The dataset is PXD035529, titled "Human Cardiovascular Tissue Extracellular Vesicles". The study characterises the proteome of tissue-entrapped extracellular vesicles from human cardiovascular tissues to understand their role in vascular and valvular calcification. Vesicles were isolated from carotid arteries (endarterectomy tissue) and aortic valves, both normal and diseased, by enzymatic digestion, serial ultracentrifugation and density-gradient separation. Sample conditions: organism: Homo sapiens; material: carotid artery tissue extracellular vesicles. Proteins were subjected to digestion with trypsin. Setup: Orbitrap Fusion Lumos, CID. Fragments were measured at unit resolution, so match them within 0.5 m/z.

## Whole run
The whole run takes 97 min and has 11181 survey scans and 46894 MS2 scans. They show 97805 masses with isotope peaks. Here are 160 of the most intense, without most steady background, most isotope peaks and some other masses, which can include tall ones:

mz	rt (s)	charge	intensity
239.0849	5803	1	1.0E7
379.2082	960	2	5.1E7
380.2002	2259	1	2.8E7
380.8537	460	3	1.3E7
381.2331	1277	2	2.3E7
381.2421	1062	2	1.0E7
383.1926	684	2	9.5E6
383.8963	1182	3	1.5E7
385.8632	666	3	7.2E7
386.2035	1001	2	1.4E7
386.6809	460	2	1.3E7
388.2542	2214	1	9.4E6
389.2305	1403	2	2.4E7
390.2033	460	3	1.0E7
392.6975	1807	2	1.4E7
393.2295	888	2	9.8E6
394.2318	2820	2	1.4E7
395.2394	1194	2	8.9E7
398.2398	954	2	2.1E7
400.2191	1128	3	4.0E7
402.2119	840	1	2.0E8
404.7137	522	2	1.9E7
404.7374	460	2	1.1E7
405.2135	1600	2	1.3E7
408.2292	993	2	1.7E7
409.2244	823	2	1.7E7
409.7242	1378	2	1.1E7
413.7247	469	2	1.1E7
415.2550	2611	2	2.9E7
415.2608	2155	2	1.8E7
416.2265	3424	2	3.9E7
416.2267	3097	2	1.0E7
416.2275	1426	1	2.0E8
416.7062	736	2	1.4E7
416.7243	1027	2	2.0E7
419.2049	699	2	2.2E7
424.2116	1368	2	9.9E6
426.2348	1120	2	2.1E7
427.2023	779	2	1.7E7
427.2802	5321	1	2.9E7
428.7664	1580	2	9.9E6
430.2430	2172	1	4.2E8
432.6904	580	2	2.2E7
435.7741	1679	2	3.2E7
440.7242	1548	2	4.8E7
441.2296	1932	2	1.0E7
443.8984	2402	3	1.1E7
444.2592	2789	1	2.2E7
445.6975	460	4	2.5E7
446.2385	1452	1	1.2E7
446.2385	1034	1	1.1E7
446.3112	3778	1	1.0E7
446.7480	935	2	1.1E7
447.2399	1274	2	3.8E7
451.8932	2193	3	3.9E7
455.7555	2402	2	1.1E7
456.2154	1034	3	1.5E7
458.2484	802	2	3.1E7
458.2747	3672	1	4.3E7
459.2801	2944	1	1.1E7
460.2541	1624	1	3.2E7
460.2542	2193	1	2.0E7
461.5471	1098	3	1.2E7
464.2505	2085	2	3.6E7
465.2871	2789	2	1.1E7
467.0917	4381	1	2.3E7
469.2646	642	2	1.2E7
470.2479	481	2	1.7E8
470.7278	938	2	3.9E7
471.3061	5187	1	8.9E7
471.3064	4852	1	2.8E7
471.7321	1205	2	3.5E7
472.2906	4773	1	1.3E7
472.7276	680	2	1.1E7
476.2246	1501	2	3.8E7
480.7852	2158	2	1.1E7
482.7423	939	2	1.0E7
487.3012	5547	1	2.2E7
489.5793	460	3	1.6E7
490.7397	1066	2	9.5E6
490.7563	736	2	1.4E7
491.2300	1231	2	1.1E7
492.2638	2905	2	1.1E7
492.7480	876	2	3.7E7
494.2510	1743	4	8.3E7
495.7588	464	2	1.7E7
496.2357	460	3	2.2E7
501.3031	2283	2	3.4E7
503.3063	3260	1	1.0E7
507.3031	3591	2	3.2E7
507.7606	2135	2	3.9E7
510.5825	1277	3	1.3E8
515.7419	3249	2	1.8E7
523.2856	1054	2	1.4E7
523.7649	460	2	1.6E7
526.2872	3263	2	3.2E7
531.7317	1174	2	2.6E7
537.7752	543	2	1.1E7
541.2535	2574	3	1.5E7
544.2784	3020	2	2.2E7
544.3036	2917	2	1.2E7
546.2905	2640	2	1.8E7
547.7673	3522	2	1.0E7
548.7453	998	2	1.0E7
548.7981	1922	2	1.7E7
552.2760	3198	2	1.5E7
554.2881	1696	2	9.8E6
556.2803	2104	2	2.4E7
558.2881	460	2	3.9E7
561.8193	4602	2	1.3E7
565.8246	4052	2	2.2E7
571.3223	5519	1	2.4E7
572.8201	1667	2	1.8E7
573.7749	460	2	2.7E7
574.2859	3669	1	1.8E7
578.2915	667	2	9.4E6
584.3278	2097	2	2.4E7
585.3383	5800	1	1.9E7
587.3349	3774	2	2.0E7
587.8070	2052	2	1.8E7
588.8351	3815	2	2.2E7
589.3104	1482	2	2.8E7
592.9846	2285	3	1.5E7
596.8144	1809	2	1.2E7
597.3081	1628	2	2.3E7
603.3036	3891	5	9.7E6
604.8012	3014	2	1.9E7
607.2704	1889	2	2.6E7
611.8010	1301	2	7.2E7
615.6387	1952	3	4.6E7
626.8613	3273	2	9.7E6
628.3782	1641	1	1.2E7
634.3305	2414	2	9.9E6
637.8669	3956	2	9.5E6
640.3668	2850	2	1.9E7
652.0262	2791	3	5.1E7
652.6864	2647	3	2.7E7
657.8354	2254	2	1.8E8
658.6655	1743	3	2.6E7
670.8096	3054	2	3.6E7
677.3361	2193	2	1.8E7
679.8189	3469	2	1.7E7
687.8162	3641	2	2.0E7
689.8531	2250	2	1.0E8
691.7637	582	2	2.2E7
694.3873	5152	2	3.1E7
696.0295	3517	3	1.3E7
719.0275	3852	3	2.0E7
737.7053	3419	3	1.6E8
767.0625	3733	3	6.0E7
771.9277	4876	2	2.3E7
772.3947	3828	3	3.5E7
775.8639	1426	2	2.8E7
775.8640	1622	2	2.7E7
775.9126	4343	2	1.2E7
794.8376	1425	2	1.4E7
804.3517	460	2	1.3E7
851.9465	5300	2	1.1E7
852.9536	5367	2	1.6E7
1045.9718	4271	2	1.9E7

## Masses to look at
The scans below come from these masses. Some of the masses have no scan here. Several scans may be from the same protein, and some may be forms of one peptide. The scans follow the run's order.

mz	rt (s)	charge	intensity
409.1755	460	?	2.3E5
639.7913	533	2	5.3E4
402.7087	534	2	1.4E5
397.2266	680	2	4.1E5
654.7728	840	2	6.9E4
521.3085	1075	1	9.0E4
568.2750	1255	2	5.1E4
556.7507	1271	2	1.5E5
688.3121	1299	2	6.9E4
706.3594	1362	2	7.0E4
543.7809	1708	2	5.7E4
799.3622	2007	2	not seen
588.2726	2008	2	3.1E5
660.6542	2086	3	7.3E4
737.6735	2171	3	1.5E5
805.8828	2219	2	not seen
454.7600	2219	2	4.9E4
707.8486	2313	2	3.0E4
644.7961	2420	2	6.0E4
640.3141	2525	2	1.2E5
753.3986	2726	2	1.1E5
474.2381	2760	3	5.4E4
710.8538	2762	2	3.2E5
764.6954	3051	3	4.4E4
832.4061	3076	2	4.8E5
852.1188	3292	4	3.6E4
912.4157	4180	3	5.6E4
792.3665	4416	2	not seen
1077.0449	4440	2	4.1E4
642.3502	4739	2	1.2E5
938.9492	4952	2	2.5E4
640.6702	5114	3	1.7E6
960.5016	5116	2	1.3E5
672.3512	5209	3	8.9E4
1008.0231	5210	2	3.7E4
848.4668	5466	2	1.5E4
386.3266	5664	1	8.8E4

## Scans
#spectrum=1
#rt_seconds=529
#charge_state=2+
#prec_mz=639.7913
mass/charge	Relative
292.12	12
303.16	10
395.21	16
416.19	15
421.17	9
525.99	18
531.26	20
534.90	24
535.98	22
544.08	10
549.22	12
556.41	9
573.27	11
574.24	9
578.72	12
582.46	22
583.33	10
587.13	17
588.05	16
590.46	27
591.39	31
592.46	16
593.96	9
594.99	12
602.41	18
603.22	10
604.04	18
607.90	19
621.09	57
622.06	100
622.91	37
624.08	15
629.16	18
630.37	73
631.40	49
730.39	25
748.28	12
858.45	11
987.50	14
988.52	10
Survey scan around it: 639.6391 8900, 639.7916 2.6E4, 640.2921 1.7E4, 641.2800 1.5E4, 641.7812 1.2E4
Explained peaks:
y2 +QR 303.16
y3 +L 416.19
y4 +D 531.26
y5 +A 602.41
y6 +Q 730.39
y7 +Q 858.45
y8 +E 987.50
b2 +M[Dioxidation]Q 292.12
b3 +E 421.17
b4 +Q 549.22
b6 +QA 748.28
parent-H2O^2+ 630.37
y8 M+1 988.52
Best candidate: M[Dioxidation]QEQQADLQR [highly likely, 85%]
Protein: Dynactin subunit 1 (DCTN1, Q14203)

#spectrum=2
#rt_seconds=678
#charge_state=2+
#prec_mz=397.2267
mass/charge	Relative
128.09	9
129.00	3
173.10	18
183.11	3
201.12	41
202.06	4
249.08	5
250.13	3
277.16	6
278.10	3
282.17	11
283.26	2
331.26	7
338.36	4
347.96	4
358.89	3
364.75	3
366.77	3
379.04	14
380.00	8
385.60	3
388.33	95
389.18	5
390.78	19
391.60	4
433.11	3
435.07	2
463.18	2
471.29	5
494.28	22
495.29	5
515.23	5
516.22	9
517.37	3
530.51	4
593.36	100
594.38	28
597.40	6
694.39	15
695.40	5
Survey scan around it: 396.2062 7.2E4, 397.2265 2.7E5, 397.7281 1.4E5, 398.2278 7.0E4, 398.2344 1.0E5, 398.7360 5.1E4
Explained peaks:
y3 +PSK 331.26
y4 +Y 494.28
y5 +V 593.36
y6 +T 694.39
b2 +VT 201.12
b4 +VY 463.18
b2-H2O 183.11
b3-H2O 282.17
a2 173.10
parent-H2O^2+ 388.33
y4 M+1 495.29
y5 M+1 594.38
y6 M+1 695.40
Best candidate: VTVYPSK [more likely than not, 70%]
Protein: HLA class II histocompatibility antigen, DRB1 beta chain (HLA-DRB1, P01911) (or a close relative), if the peptide is right

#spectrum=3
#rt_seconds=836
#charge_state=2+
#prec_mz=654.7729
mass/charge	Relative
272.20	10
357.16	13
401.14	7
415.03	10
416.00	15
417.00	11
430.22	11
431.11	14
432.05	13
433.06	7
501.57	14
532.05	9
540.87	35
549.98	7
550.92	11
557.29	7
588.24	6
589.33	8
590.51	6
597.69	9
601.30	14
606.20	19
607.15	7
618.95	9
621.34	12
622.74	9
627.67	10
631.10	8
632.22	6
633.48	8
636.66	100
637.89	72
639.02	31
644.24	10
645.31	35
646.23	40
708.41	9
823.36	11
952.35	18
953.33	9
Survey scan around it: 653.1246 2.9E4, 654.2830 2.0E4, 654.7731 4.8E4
Explained peaks:
y2 +PR 272.20
y3 +E 401.14
y5 +GM[Dioxidation] 621.34
y6 +S 708.41
y7 +D 823.36
y8 +E 952.35
y9^2+ +Q 540.87
b3 +DIQ 357.16
b5 +ED 601.30
y10-H2O^2+ 588.24
parent-H2O^2+ 646.23
y8 M+1 953.33
Best candidate: DIQEDSGM[Dioxidation]EPR [more likely than not, 80%]
Protein: CAAX prenyl protease 1 homolog (ZMPSTE24, O75844), if the peptide is right

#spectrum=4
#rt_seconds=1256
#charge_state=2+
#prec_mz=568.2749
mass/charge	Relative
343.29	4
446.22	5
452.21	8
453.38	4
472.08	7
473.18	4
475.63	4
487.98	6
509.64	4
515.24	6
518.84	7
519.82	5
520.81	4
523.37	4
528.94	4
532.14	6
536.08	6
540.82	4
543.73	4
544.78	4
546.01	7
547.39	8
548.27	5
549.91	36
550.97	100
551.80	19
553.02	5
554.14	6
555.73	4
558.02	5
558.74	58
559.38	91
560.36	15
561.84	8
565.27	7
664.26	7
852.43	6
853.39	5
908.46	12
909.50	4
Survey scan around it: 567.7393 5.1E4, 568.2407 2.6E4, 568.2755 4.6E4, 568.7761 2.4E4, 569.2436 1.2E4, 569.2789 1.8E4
Explained peaks:
y3 +M[Dioxidation]NR 452.21
y4 +I 565.27
y5 +V 664.26
y7 +DE 908.46
b3 +LND 343.29
b5-NH3 554.14
parent-H2O^2+ 559.38
y7 M+1 909.50
Best candidate: LNDEVIM[Dioxidation]NR [highly likely, 90%]
Protein: Integrin alpha-9 (ITGA9, Q13797)

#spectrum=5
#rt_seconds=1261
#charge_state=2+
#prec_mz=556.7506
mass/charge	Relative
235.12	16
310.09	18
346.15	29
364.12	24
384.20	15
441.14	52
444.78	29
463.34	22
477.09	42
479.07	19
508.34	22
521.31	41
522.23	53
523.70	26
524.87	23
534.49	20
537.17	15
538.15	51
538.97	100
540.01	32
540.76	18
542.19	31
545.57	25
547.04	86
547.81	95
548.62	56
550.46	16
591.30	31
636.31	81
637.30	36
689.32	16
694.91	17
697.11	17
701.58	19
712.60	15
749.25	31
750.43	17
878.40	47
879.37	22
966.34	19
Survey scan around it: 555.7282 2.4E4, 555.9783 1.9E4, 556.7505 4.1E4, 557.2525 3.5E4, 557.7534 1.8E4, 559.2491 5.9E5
Explained peaks:
y2 +M[Dioxidation]K 310.09
y4 +PD 522.23
y5 +N 636.31
y6 +I 749.25
y7 +E 878.40
b2 +FS 235.12
b3 +E 364.12
b4 +I 477.09
b5 +N 591.30
b8 +PDM[Dioxidation] 966.34
b3-H2O 346.15
parent-H2O^2+ 547.81
y5 M+1 637.30
y6 M+1 750.43
y7 M+1 879.37
Best candidate: FSEINPDM[Dioxidation]K [highly likely, 90%]
Protein: Adhesion G protein-coupled receptor E5 (ADGRE5, P48960)

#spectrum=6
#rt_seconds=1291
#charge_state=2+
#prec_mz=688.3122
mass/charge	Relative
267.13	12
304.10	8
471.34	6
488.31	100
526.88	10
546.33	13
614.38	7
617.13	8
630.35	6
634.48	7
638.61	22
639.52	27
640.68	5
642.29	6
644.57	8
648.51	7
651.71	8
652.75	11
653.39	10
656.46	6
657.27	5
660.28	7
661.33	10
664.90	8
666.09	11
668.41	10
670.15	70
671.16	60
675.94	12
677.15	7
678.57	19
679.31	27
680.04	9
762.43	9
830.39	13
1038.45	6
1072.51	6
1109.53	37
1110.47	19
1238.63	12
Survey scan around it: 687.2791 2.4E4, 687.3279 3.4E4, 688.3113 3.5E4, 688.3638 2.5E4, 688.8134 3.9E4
Explained peaks:
y2 +ER 304.10
y4 +LE 546.33
y5 +D 661.33
y6 +T 762.43
y8 +M[Dioxidation]I 1038.45
y9 +A 1109.53
y10 +E 1238.63
b2 +HE 267.13
b5 +AM[Dioxidation]I 614.38
b7 +TD 830.39
b9 +LE 1072.51
parent-H2O^2+ 679.31
y9 M+1 1110.47
Best candidate: HEAM[Dioxidation]ITDLEER [highly likely, 85%]
Protein: Myosin-9 (MYH9, P35579)

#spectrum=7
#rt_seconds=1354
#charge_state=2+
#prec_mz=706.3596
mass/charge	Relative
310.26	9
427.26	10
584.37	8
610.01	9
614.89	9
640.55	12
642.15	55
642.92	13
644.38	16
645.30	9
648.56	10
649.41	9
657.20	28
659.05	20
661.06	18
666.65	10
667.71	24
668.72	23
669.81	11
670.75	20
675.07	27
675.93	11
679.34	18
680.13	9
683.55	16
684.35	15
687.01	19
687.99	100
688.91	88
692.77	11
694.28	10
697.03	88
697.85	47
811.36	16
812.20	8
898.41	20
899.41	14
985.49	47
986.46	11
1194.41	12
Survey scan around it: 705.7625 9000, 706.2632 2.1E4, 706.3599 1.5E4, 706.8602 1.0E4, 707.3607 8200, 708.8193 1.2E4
Explained peaks:
y9 811.36
y10 +S 898.41
y11 +S 985.49
b4 427.26
b13 1194.41
b3-H2O 310.26
parent-H2O^2+ 697.03
y9 M+1 812.20
y10 M+1 899.41
y11 M+1 986.46
Best candidate: ITLVSSGSGTM[Dioxidation]GAAK [highly likely, 85%]
Protein: Flotillin-1 (FLOT1, O75955)

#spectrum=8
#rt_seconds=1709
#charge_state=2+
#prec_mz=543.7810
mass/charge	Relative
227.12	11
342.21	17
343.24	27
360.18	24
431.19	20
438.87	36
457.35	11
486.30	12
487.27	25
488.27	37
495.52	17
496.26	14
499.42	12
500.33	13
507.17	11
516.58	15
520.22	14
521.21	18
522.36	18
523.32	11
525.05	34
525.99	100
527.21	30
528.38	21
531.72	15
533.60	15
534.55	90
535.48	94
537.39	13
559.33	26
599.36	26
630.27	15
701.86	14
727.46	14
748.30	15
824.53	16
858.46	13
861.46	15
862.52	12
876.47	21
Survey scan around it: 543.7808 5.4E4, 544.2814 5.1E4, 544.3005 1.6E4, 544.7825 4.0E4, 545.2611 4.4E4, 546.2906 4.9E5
Explained peaks:
y4 360.18
y5 +A 431.19
y6 +G 488.27
y7 +A 559.33
y8 +A 630.27
y10 +LD 858.46
y11^2+ +D 487.27
b3 +LDL 342.21
b4 +D 457.35
b6 +AA 599.36
b8 +GA 727.46
a5 500.33
parent-H2O^2+ 534.55
Best candidate: LDLDAAGAGAGR [almost certain, 99%]
Protein: Sialoadhesin (SIGLEC1, Q9BZZ2)

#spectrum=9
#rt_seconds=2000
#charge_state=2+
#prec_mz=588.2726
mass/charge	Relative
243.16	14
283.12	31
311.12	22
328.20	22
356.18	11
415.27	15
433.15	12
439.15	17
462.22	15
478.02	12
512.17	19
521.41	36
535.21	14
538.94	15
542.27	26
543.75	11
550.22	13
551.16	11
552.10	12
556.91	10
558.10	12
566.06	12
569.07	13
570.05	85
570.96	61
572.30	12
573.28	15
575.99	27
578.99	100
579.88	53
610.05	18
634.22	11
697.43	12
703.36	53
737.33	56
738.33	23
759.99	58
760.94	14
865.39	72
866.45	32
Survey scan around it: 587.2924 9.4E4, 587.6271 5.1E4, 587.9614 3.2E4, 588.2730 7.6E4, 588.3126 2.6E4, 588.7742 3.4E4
Explained peaks:
y4 462.22
y6 +FQ 737.33
y7 +Q 865.39
y7^2+ 433.15
b2 +YF 311.12
b3 +Q 439.15
y5-H2O 572.30
y5-NH3 573.28
a2 283.12
parent-H2O^2+ 578.99
y6 M+1 738.33
y7 M+1 866.45
Best candidate: YFQFQEEGK [highly likely, 90%]
Protein: Actin-related protein 2/3 complex subunit 2 (ARPC2, O15144)

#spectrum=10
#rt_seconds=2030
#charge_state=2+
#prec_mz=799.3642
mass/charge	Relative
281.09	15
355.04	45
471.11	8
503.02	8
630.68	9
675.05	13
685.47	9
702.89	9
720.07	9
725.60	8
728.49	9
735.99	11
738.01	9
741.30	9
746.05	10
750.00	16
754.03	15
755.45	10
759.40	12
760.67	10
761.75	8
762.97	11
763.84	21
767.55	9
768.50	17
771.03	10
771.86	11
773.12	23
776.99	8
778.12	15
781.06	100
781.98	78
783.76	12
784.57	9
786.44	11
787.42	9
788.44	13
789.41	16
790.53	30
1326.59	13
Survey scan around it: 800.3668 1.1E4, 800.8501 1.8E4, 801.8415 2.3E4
Explained peaks:
y4 471.11
y6 +DV 685.47
b12 1326.59
parent-H2O^2+ 790.53
Best candidate: M[Dioxidation]SLSSM[Oxidation]EVDVQAPR [about even, 40%]
Protein: Protein AHNAK2 (AHNAK2, Q8IVF2), if the peptide is right

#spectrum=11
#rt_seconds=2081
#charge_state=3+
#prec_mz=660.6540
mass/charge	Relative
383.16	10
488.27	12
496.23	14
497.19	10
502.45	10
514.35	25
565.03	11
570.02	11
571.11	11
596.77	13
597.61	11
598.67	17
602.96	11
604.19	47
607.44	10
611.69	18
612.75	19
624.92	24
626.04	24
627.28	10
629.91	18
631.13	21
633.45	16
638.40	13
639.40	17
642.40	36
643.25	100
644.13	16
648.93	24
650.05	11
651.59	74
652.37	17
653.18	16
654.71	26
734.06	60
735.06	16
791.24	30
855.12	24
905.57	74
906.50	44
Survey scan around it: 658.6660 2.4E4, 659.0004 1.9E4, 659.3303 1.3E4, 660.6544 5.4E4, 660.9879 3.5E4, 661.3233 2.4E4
Explained peaks:
y12^2+ 734.06
y14^2+ +EL 855.12
y15^2+ +T 905.57
y15^3+ 604.19
b5 514.35
b6 +G 571.11
b12^2+ 651.59
b4-H2O 383.16
b5-H2O 496.23
parent-H2O^3+ 654.71
Best candidate: AVTELGRPDAEYW[Oxidation]NSQK [less likely, 35%]
Protein: HLA class II histocompatibility antigen, DRB1 beta chain (HLA-DRB1, P01911) (or a close relative), if the peptide is right

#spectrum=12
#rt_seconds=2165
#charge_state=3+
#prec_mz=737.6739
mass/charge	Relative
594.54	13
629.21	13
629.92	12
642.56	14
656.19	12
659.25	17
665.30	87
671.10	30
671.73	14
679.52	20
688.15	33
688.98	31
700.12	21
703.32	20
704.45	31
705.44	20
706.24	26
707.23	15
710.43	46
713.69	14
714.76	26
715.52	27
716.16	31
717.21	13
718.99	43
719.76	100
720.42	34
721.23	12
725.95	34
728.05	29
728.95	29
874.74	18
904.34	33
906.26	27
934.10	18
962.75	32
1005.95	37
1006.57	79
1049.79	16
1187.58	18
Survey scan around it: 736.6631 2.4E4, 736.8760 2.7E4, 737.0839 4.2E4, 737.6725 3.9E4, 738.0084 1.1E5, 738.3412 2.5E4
Explained peaks:
y6 659.25
y16^2+ 934.10
y17^2+ +G 962.75
y18^2+ +S 1005.95
y18^3+ 671.10
y19^2+ +S 1049.79
y19^3+ 700.12
b13^2+ 703.32
b17^2+ 904.34
b12-H2O^2+ 629.92
Best candidate: LSSGGAEM[Dioxidation]FHVQEM[Oxidation]VVGQEK [less likely, 35%]
Protein: Integrin alpha-9 (ITGA9, Q13797), if the peptide is right

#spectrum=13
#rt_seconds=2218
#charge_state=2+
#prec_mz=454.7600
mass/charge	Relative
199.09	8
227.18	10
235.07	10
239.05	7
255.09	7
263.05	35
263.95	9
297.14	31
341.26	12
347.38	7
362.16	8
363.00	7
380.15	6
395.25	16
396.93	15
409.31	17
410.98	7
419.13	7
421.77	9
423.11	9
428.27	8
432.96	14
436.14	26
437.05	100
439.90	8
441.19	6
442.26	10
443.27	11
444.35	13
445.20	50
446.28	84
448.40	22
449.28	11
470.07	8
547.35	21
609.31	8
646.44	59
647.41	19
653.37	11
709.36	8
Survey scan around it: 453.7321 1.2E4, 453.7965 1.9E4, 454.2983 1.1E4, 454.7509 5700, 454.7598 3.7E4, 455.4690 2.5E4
Explained peaks:
y3 +SLK 347.38
y5 +SI 547.35
y6 +V 646.44
b2 +VM[Dioxidation] 263.05
b3 +V 362.16
y4-H2O 442.26
y4-NH3 443.27
a2 235.07
y6 M+1 647.41
Best candidate: VM[Dioxidation]VSISLK [highly likely, 85%]
Protein: Actin-related protein 2/3 complex subunit 2 (ARPC2, O15144)

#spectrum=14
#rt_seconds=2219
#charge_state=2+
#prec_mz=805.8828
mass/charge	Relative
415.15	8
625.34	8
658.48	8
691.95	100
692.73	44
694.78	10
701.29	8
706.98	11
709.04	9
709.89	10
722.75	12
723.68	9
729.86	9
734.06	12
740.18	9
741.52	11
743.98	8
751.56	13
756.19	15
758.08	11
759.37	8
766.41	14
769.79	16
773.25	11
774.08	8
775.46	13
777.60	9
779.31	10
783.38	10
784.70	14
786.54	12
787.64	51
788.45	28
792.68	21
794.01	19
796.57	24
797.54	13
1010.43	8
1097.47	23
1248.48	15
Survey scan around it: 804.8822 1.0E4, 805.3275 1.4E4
Explained peaks:
y9 1010.43
y10 +S 1097.47
y13^2+ +ADV 691.95
b4 415.15
b8-H2O 783.38
Best candidate: VEADVSLSSM[Dioxidation]QGDLK [less likely, 35%]
Protein: Protein AHNAK2 (AHNAK2, Q8IVF2), if the peptide is right

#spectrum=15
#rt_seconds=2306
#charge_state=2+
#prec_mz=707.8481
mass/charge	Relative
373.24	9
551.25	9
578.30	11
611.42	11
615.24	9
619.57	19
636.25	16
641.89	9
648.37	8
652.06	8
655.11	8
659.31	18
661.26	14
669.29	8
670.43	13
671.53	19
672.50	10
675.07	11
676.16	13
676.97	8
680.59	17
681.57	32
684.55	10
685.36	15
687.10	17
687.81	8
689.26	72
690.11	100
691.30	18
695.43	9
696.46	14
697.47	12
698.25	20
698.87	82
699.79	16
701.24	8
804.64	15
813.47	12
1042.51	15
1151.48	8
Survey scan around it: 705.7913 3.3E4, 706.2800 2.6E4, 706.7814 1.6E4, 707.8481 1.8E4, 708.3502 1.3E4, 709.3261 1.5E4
Explained peaks:
y6 813.47
y8 +TQ 1042.51
y9^2+ +L 578.30
b4 373.24
parent-H2O^2+ 698.87
Best candidate: TGTLTQNEM[Dioxidation]IFK [about even, 40%]
Protein: Probable phospholipid-transporting ATPase IIA (ATP9A, O75110) (or a close relative), if the peptide is right

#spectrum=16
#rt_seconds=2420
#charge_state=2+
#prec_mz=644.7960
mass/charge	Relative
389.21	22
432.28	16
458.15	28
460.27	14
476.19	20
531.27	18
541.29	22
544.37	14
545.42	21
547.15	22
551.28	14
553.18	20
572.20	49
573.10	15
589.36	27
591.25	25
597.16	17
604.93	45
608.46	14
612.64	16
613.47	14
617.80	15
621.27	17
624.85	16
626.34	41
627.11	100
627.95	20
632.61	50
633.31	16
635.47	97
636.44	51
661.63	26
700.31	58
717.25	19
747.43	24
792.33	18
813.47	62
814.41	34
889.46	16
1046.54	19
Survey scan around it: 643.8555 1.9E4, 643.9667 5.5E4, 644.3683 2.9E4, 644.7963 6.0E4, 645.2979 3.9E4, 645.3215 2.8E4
Explained peaks:
y4 572.20
y5 +Q 700.31
y6 +I 813.47
b5 476.19
b6 +I 589.36
b7 +Q 717.25
b5-H2O 458.15
parent-H2O^2+ 635.47
y4 M+1 573.10
y6 M+1 814.41
Best candidate: DSSSVIQFM[Dioxidation]SR [about even, 40%]
Protein: Integrin alpha-9 (ITGA9, Q13797), if the peptide is right

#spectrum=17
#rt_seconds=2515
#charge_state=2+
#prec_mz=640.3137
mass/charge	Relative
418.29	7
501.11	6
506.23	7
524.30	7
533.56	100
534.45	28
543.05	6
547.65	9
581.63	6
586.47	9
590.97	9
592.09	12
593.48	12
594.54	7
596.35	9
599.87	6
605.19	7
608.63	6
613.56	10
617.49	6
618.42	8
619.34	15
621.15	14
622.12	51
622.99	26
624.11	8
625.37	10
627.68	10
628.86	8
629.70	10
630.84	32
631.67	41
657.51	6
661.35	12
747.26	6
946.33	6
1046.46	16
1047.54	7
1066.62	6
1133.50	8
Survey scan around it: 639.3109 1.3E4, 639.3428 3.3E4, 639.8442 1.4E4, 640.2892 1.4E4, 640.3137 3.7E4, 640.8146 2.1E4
Explained peaks:
y4 418.29
y6 +QD 661.35
y9^2+ +QM[Dioxidation]L 533.56
b4 506.23
b5 +L 619.34
b6 +Q 747.26
b9 +DAI 1046.46
b10 +S 1133.50
y9-H2O^2+ 524.30
parent-H2O^2+ 631.67
Best candidate: DVQM[Dioxidation]LQDAISK [highly likely, 85%]
Protein: Hsp90 co-chaperone Cdc37 (CDC37, Q16543)

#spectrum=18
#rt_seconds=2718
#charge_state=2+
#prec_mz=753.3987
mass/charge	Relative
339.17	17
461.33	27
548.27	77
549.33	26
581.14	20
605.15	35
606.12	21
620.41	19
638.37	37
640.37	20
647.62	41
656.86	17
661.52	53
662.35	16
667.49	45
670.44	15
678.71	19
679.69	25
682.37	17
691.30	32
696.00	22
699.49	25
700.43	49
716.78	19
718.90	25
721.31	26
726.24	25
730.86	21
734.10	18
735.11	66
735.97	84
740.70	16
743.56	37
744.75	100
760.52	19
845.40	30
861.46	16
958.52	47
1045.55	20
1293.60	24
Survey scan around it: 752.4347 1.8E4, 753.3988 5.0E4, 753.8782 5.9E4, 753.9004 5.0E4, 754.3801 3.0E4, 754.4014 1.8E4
Explained peaks:
y4 461.33
y5 +S 548.27
y6 +L 661.52
y7 +V 760.52
y11 1293.60
y11^2+ 647.62
b7 845.40
b8 +L 958.52
b9 +S 1045.55
parent-H2O^2+ 744.75
y5 M+1 549.33
y6 M+1 662.35
Best candidate: LVEM[Oxidation]EQVLSSLNK [highly likely, 90%]
Protein: ABC-type organic anion transporter ABCA8 (ABCA8, O94911)

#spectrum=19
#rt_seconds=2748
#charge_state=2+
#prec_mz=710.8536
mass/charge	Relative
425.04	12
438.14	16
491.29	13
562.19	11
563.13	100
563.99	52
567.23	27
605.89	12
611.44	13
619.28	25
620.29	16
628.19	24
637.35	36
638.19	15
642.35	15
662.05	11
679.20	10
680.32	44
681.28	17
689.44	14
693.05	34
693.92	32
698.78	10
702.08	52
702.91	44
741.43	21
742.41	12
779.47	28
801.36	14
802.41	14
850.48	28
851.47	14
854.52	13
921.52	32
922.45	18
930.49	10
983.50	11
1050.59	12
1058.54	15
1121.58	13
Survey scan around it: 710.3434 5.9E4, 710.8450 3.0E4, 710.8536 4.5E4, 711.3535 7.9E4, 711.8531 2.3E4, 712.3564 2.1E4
Explained peaks:
y4 438.14
y5 +E 567.23
y6 +I 680.32
y7 +V 779.47
y8 +A 850.48
y9 +A 921.52
y10 +E 1050.59
y11 +A 1121.58
b7 642.35
b8 +V 741.43
b9 +I 854.52
b10 +E 983.50
parent-H2O^2+ 702.08
y6 M+1 681.28
b8 M+1 742.41
y8 M+1 851.47
y9 M+1 922.45
Best candidate: IGEAEAAVIEAM[Dioxidation]GK [highly likely, 85%]
Protein: Flotillin-2 (FLOT2, Q14254)

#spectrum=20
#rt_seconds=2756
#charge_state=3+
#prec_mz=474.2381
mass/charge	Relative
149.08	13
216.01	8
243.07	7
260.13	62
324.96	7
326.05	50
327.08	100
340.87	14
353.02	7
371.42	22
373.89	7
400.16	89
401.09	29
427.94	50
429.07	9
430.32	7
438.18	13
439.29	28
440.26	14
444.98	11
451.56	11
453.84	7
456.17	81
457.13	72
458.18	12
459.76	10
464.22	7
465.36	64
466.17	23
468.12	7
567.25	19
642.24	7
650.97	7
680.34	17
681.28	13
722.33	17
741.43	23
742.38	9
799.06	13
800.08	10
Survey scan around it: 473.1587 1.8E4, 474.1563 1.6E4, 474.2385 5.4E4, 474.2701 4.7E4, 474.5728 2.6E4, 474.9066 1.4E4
Explained peaks:
y4 438.18
y5 +E 567.25
y6 +I 680.34
y6^2+ 340.87
b7 642.24
b8 +V 741.43
b8^2+ 371.42
b9^2+ +I 427.94
b8 M+1 742.38
Best candidate: IGEAEAAVIEAM[Dioxidation]GK [about even, 40%]
Protein: Flotillin-2 (FLOT2, Q14254), if the peptide is right

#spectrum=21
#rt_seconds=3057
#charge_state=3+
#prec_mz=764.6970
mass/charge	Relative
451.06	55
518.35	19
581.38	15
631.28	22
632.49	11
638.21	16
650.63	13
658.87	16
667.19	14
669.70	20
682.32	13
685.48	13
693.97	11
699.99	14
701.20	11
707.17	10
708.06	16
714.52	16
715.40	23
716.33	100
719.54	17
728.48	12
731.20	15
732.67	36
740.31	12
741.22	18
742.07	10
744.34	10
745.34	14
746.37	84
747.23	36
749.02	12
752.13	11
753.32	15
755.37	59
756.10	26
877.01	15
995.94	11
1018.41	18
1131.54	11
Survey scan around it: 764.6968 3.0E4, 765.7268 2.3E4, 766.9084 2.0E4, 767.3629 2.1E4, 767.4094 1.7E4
Explained peaks:
y6 740.31
y8 +M[Dioxidation]D 1018.41
y9 +I 1131.54
y11^2+ +GQ 658.87
y12^2+ +L 715.40
y15^2+ +PPE 877.01
y19^3+ 731.20
b11^2+ 581.38
b12^2+ +I 638.21
b13^2+ +M[Dioxidation] 719.54
b7-H2O 716.33
Best candidate: TTTHVPPELGQIM[Dioxidation]DSETFEK [about even, 40%]
Protein: CAAX prenyl protease 1 homolog (ZMPSTE24, O75844), if the peptide is right

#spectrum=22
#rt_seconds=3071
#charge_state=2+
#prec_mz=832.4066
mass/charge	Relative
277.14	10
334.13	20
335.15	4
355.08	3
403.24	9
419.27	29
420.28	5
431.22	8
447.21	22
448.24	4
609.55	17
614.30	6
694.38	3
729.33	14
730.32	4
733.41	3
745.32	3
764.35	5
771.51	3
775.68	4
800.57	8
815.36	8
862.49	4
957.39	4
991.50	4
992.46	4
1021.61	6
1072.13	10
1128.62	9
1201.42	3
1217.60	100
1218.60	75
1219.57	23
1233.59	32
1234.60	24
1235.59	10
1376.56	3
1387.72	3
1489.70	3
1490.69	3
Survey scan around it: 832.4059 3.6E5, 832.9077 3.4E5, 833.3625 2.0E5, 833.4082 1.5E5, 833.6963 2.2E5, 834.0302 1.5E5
Explained peaks:
y6 733.41
y7 +E 862.49
y8 +E 991.50
y10 +PE 1217.60
y10^2+ 609.55
y12 +GI 1387.72
y12^2+ 694.38
b2 +IM[Dioxidation] 277.14
b3 +G 334.13
b4 +I 447.21
b12 1376.56
b13 +L 1489.70
a4 419.27
b4 M+1 448.24
y10 M+1 1218.60
b13 M+1 1490.69
Best candidate: IM[Dioxidation]GIPEEEQM[Oxidation]GLLR [highly likely, 90%]
Protein: Myosin-9 (MYH9, P35579)

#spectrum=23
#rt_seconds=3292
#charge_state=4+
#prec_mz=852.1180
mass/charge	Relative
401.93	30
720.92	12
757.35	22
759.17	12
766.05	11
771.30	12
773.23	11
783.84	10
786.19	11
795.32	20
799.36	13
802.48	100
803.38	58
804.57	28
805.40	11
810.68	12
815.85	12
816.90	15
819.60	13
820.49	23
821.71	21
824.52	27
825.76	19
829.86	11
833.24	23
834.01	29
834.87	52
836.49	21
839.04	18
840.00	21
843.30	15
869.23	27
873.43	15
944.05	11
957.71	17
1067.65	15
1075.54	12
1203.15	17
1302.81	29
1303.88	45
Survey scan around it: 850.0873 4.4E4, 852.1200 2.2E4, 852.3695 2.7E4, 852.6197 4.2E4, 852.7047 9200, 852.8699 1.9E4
Explained peaks:
y7 802.48
y7^2+ 401.93
y8 +A 873.43
y19^2+ 1067.65
b21^2+ 1203.15
b23^2+ +QA 1302.81
y7 M+1 803.38
Best candidate: TDHVALEDEM[Oxidation]DADPSFHDSFEQAPPEFQGK [highly likely, 90%]
Protein: ABC-type organic anion transporter ABCA8 (ABCA8, O94911)

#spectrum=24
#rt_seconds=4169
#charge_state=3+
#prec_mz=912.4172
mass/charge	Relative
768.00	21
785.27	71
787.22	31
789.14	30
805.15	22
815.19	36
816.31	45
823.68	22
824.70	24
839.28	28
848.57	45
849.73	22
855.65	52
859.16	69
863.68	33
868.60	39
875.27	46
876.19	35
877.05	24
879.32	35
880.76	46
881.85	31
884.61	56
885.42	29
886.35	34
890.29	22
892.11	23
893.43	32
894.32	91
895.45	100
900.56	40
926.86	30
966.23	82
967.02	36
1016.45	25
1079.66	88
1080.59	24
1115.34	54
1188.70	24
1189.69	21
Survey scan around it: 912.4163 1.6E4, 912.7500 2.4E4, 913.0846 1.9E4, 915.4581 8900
Explained peaks:
y6 785.27
y17^2+ 966.23
y20^2+ +GAV 1079.66
y21^2+ +A 1115.34
y22^2+ +F 1188.70
b8 805.15
b18^2+ 926.86
y16^2+ or y7 884.61
Best candidate: EDDFAGAVYIYHGDAGGIVPQYSM[Dioxidation]K [less likely, 35%]
Protein: Integrin alpha-9 (ITGA9, Q13797), if the peptide is right

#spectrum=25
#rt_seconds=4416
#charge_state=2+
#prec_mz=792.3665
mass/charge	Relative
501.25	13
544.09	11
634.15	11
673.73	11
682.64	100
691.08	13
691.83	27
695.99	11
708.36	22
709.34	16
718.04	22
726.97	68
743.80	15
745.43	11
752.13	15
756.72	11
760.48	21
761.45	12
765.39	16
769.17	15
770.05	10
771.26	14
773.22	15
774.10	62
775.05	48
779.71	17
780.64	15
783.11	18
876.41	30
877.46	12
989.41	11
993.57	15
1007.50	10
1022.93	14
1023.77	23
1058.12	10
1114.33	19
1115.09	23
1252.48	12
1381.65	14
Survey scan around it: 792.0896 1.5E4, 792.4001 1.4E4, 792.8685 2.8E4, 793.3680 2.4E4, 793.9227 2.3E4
Explained peaks:
b12 1252.48
b13 +E 1381.65
y6 or b7 708.36
y8 or b9 876.41
Best candidate: TGDTGM[Dioxidation]LPANYVEAI [less likely, 35%]
Protein: LIM and SH3 domain protein 1 (LASP1, Q14847), if the peptide is right

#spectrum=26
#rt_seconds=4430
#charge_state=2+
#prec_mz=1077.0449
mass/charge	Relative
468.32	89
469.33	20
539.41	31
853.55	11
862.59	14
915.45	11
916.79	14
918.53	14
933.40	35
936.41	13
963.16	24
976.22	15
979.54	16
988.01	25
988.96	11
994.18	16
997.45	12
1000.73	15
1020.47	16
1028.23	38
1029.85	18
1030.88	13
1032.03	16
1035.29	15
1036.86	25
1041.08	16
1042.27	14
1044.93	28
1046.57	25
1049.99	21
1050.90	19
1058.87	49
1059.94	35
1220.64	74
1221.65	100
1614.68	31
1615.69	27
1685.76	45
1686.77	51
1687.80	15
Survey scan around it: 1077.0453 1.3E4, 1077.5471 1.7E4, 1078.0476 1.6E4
Explained peaks:
y4 468.32
y5 +A 539.41
y12 1220.64
y19^2+ 1020.47
b8 933.40
b15 1614.68
b16 +A 1685.76
b8-H2O 915.45
y4 M+1 469.33
b15 M+1 1615.69
b16 M+1 1686.77
Best candidate: LVDELM[Dioxidation]EAPGDVEALAPPVR [about even, 40%]
Protein: Adhesion G protein-coupled receptor E5 (ADGRE5, P48960), if the peptide is right

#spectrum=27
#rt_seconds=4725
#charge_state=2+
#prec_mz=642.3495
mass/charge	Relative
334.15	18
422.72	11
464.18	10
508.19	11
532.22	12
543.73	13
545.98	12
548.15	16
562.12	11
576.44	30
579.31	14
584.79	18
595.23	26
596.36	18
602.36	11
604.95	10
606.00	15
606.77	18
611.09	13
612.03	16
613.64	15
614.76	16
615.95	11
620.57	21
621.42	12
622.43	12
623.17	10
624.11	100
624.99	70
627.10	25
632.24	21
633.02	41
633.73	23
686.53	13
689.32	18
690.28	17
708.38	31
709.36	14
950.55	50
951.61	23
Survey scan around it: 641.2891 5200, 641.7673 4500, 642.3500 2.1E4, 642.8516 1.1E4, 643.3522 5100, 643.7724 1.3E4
Explained peaks:
y4 508.19
y5 +S 595.23
y6 +L 708.38
y8 +EI 950.55
b3 +M[Dioxidation]GI 334.15
b6 +EIL 689.32
parent-H2O^2+ 633.02
y6 M+1 709.36
y8 M+1 951.61
Best candidate: M[Dioxidation]GIEILSFTIK [highly likely, 85%]
Protein: Flotillin-2 (FLOT2, Q14254)

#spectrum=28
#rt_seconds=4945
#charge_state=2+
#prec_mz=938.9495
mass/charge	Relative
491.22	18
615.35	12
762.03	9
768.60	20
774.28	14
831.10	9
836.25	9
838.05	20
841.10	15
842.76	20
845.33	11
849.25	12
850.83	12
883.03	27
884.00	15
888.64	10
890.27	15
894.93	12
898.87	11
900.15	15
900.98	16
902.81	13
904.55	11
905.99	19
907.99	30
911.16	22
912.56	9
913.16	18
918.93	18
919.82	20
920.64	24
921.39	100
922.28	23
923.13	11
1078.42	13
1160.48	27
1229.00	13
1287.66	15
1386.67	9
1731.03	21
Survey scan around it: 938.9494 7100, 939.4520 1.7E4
Explained peaks:
y6 768.60
y10 1287.66
y11 +V 1386.67
b4 491.22
b14 1731.03
Best candidate: DVYIVQDLM[Dioxidation]ETDLYK [about even, 40%]
Protein: Mitogen-activated protein kinase 1 (MAPK1, P28482) (or a close relative), if the peptide is right

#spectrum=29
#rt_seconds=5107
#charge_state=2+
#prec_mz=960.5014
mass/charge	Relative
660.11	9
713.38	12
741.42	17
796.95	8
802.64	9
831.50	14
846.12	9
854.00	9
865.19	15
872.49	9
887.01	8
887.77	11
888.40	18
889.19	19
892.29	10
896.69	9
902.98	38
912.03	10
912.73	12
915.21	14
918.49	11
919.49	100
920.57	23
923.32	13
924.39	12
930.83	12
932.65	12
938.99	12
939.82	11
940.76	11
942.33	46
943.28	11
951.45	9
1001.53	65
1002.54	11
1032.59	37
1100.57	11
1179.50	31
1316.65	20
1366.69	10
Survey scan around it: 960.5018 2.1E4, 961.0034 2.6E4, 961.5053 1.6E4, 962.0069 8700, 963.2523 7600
Explained peaks:
y8 919.49
y9 +L 1032.59
y10 +F 1179.50
y11 +H 1316.65
y13^2+ +FE 796.95
b6 741.42
b7 +F 888.40
b8 +L 1001.53
a6 713.38
parent-H2O^2+ 951.45
y8 M+1 920.57
b8 M+1 1002.54
Best candidate: VLDFEHFLPM[Dioxidation]LQTVAK [highly likely, 85%]
Protein: Myosin light polypeptide 6 (MYL6, P60660)

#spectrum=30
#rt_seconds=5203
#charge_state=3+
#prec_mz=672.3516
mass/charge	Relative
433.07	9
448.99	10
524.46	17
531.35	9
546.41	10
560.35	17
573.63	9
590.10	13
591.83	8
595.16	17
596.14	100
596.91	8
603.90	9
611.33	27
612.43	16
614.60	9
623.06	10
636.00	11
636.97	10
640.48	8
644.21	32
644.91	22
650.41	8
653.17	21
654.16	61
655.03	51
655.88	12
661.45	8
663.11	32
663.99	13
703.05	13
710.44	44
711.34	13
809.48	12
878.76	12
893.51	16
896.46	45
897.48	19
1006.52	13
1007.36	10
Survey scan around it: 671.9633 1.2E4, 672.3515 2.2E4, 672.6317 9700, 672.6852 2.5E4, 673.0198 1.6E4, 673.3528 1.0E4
Explained peaks:
y4 524.46
y5 +S 611.33
y6 +V 710.44
y7 +V 809.48
y8 +S 896.46
y8^2+ 448.99
b10 1006.52
b11^2+ +I 560.35
b12^2+ +S 603.90
b14^2+ +VV 703.05
y6 M+1 711.34
y8 M+1 897.48
b10 M+1 1007.36
Best candidate: VASSDLVNM[Dioxidation]GISVVSYTLK [less likely, 35%]
Protein: Flotillin-1 (FLOT1, O75955), if the peptide is right

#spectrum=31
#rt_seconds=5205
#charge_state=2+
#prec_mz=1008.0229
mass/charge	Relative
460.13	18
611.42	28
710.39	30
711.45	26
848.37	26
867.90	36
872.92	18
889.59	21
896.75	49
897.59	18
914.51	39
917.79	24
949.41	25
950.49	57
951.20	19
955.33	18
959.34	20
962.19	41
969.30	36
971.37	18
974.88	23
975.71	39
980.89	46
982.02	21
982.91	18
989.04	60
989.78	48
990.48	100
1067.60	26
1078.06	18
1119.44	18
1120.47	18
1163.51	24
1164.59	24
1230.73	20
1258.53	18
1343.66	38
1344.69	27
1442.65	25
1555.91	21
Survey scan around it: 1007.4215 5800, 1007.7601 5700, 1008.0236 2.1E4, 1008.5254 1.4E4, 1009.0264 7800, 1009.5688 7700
Explained peaks: nothing assigned
Best candidate: unidentified

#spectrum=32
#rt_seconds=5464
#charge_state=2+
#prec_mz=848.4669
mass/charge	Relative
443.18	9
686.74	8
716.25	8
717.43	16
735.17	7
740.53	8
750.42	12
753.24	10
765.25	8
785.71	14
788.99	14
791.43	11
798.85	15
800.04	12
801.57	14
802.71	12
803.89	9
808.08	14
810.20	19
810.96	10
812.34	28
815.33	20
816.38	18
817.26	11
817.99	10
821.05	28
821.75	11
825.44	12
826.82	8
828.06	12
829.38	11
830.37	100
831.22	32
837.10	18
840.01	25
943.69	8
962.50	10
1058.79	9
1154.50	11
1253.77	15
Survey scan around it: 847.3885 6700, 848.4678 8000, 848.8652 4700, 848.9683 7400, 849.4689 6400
Explained peaks:
y6 717.43
y7 +L 830.37
y8 +L 943.69
y10 +YM[Oxidation] 1253.77
b4 443.18
b6 +YM[Oxidation] 753.24
b6-H2O 735.17
y7 M+1 831.22
Best candidate: TIDIYM[Oxidation]LLNTEILK [highly likely, 90%]
Protein: Integrin alpha-9 (ITGA9, Q13797)

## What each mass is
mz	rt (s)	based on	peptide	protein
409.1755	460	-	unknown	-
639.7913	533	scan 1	M[Dioxidation]QEQQADLQR	DCTN1
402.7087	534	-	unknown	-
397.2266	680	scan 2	VTVYPSK (uncertain)	HLA-DRB1 (or a close relative), if the peptide is right
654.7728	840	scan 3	DIQEDSGM[Dioxidation]EPR (uncertain)	ZMPSTE24, if the peptide is right
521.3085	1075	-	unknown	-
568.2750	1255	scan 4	LNDEVIM[Dioxidation]NR	ITGA9
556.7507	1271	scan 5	FSEINPDM[Dioxidation]K	ADGRE5
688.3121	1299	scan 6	HEAM[Dioxidation]ITDLEER	MYH9
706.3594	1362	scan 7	ITLVSSGSGTM[Dioxidation]GAAK	FLOT1
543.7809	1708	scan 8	LDLDAAGAGAGR	SIGLEC1
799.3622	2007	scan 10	M[Dioxidation]SLSSM[Oxidation]EVDVQAPR (only a guess)	AHNAK2, if the peptide is right
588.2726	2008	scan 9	YFQFQEEGK	ARPC2
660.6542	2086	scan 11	AVTELGRPDAEYW[Oxidation]NSQK (only a guess)	HLA-DRB1 (or a close relative), if the peptide is right
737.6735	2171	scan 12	LSSGGAEM[Dioxidation]FHVQEM[Oxidation]VVGQEK (only a guess)	ITGA9, if the peptide is right
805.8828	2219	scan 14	VEADVSLSSM[Dioxidation]QGDLK (only a guess)	AHNAK2, if the peptide is right
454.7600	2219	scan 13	VM[Dioxidation]VSISLK	ARPC2
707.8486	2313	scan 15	TGTLTQNEM[Dioxidation]IFK (only a guess)	ATP9A (or a close relative), if the peptide is right
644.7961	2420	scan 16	DSSSVIQFM[Dioxidation]SR (only a guess)	ITGA9, if the peptide is right
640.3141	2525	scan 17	DVQM[Dioxidation]LQDAISK	CDC37
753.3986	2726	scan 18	LVEM[Oxidation]EQVLSSLNK	ABCA8
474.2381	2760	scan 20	IGEAEAAVIEAM[Dioxidation]GK (only a guess)	FLOT2, if the peptide is right
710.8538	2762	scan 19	IGEAEAAVIEAM[Dioxidation]GK	FLOT2
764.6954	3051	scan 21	TTTHVPPELGQIM[Dioxidation]DSETFEK (only a guess)	ZMPSTE24, if the peptide is right
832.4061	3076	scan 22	IM[Dioxidation]GIPEEEQM[Oxidation]GLLR	MYH9
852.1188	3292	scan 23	TDHVALEDEM[Oxidation]DADPSFHDSFEQAPPEFQGK	ABCA8
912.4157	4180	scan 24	EDDFAGAVYIYHGDAGGIVPQYSM[Dioxidation]K (only a guess)	ITGA9, if the peptide is right
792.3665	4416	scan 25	TGDTGM[Dioxidation]LPANYVEAI (only a guess)	LASP1, if the peptide is right
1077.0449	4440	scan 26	LVDELM[Dioxidation]EAPGDVEALAPPVR (only a guess)	ADGRE5, if the peptide is right
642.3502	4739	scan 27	M[Dioxidation]GIEILSFTIK	FLOT2
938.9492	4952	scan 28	DVYIVQDLM[Dioxidation]ETDLYK (only a guess)	MAPK1 (or a close relative), if the peptide is right
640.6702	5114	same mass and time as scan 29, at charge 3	VLDFEHFLPM[Dioxidation]LQTVAK	MYL6
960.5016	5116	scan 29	VLDFEHFLPM[Dioxidation]LQTVAK	MYL6
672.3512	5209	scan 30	VASSDLVNM[Dioxidation]GISVVSYTLK (only a guess)	FLOT1, if the peptide is right
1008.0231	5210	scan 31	unknown	-
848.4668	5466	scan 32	TIDIYM[Oxidation]LLNTEILK	ITGA9
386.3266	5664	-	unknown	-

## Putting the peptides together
- Scans 4 and 32: 2 peptides of Integrin alpha-9 (ITGA9, Q13797). These scans cover residues 234-242 and 915-928 of its 1035 residues. Scans 12, 16 and 24 may belong here too.
- Scans 6 and 22: 2 peptides of Myosin-9 (MYH9, P35579). These scans cover residues 328-341 and 1025-1035 of its 1960 residues.
- Scans 9 and 13: 2 peptides of Actin-related protein 2/3 complex subunit 2 (ARPC2, O15144). These scans cover residues 55-62 and 128-136 of its 300 residues.
- Scans 18 and 23: 2 peptides of ABC-type organic anion transporter ABCA8 (ABCA8, O94911). These scans cover residues 448-477 and 818-830 of its 1621 residues.
- Scans 19 and 27: 2 peptides of Flotillin-2 (FLOT2, Q14254). These scans cover residues 145-155 and 322-335 of its 428 residues. Scan 20 may belong here too.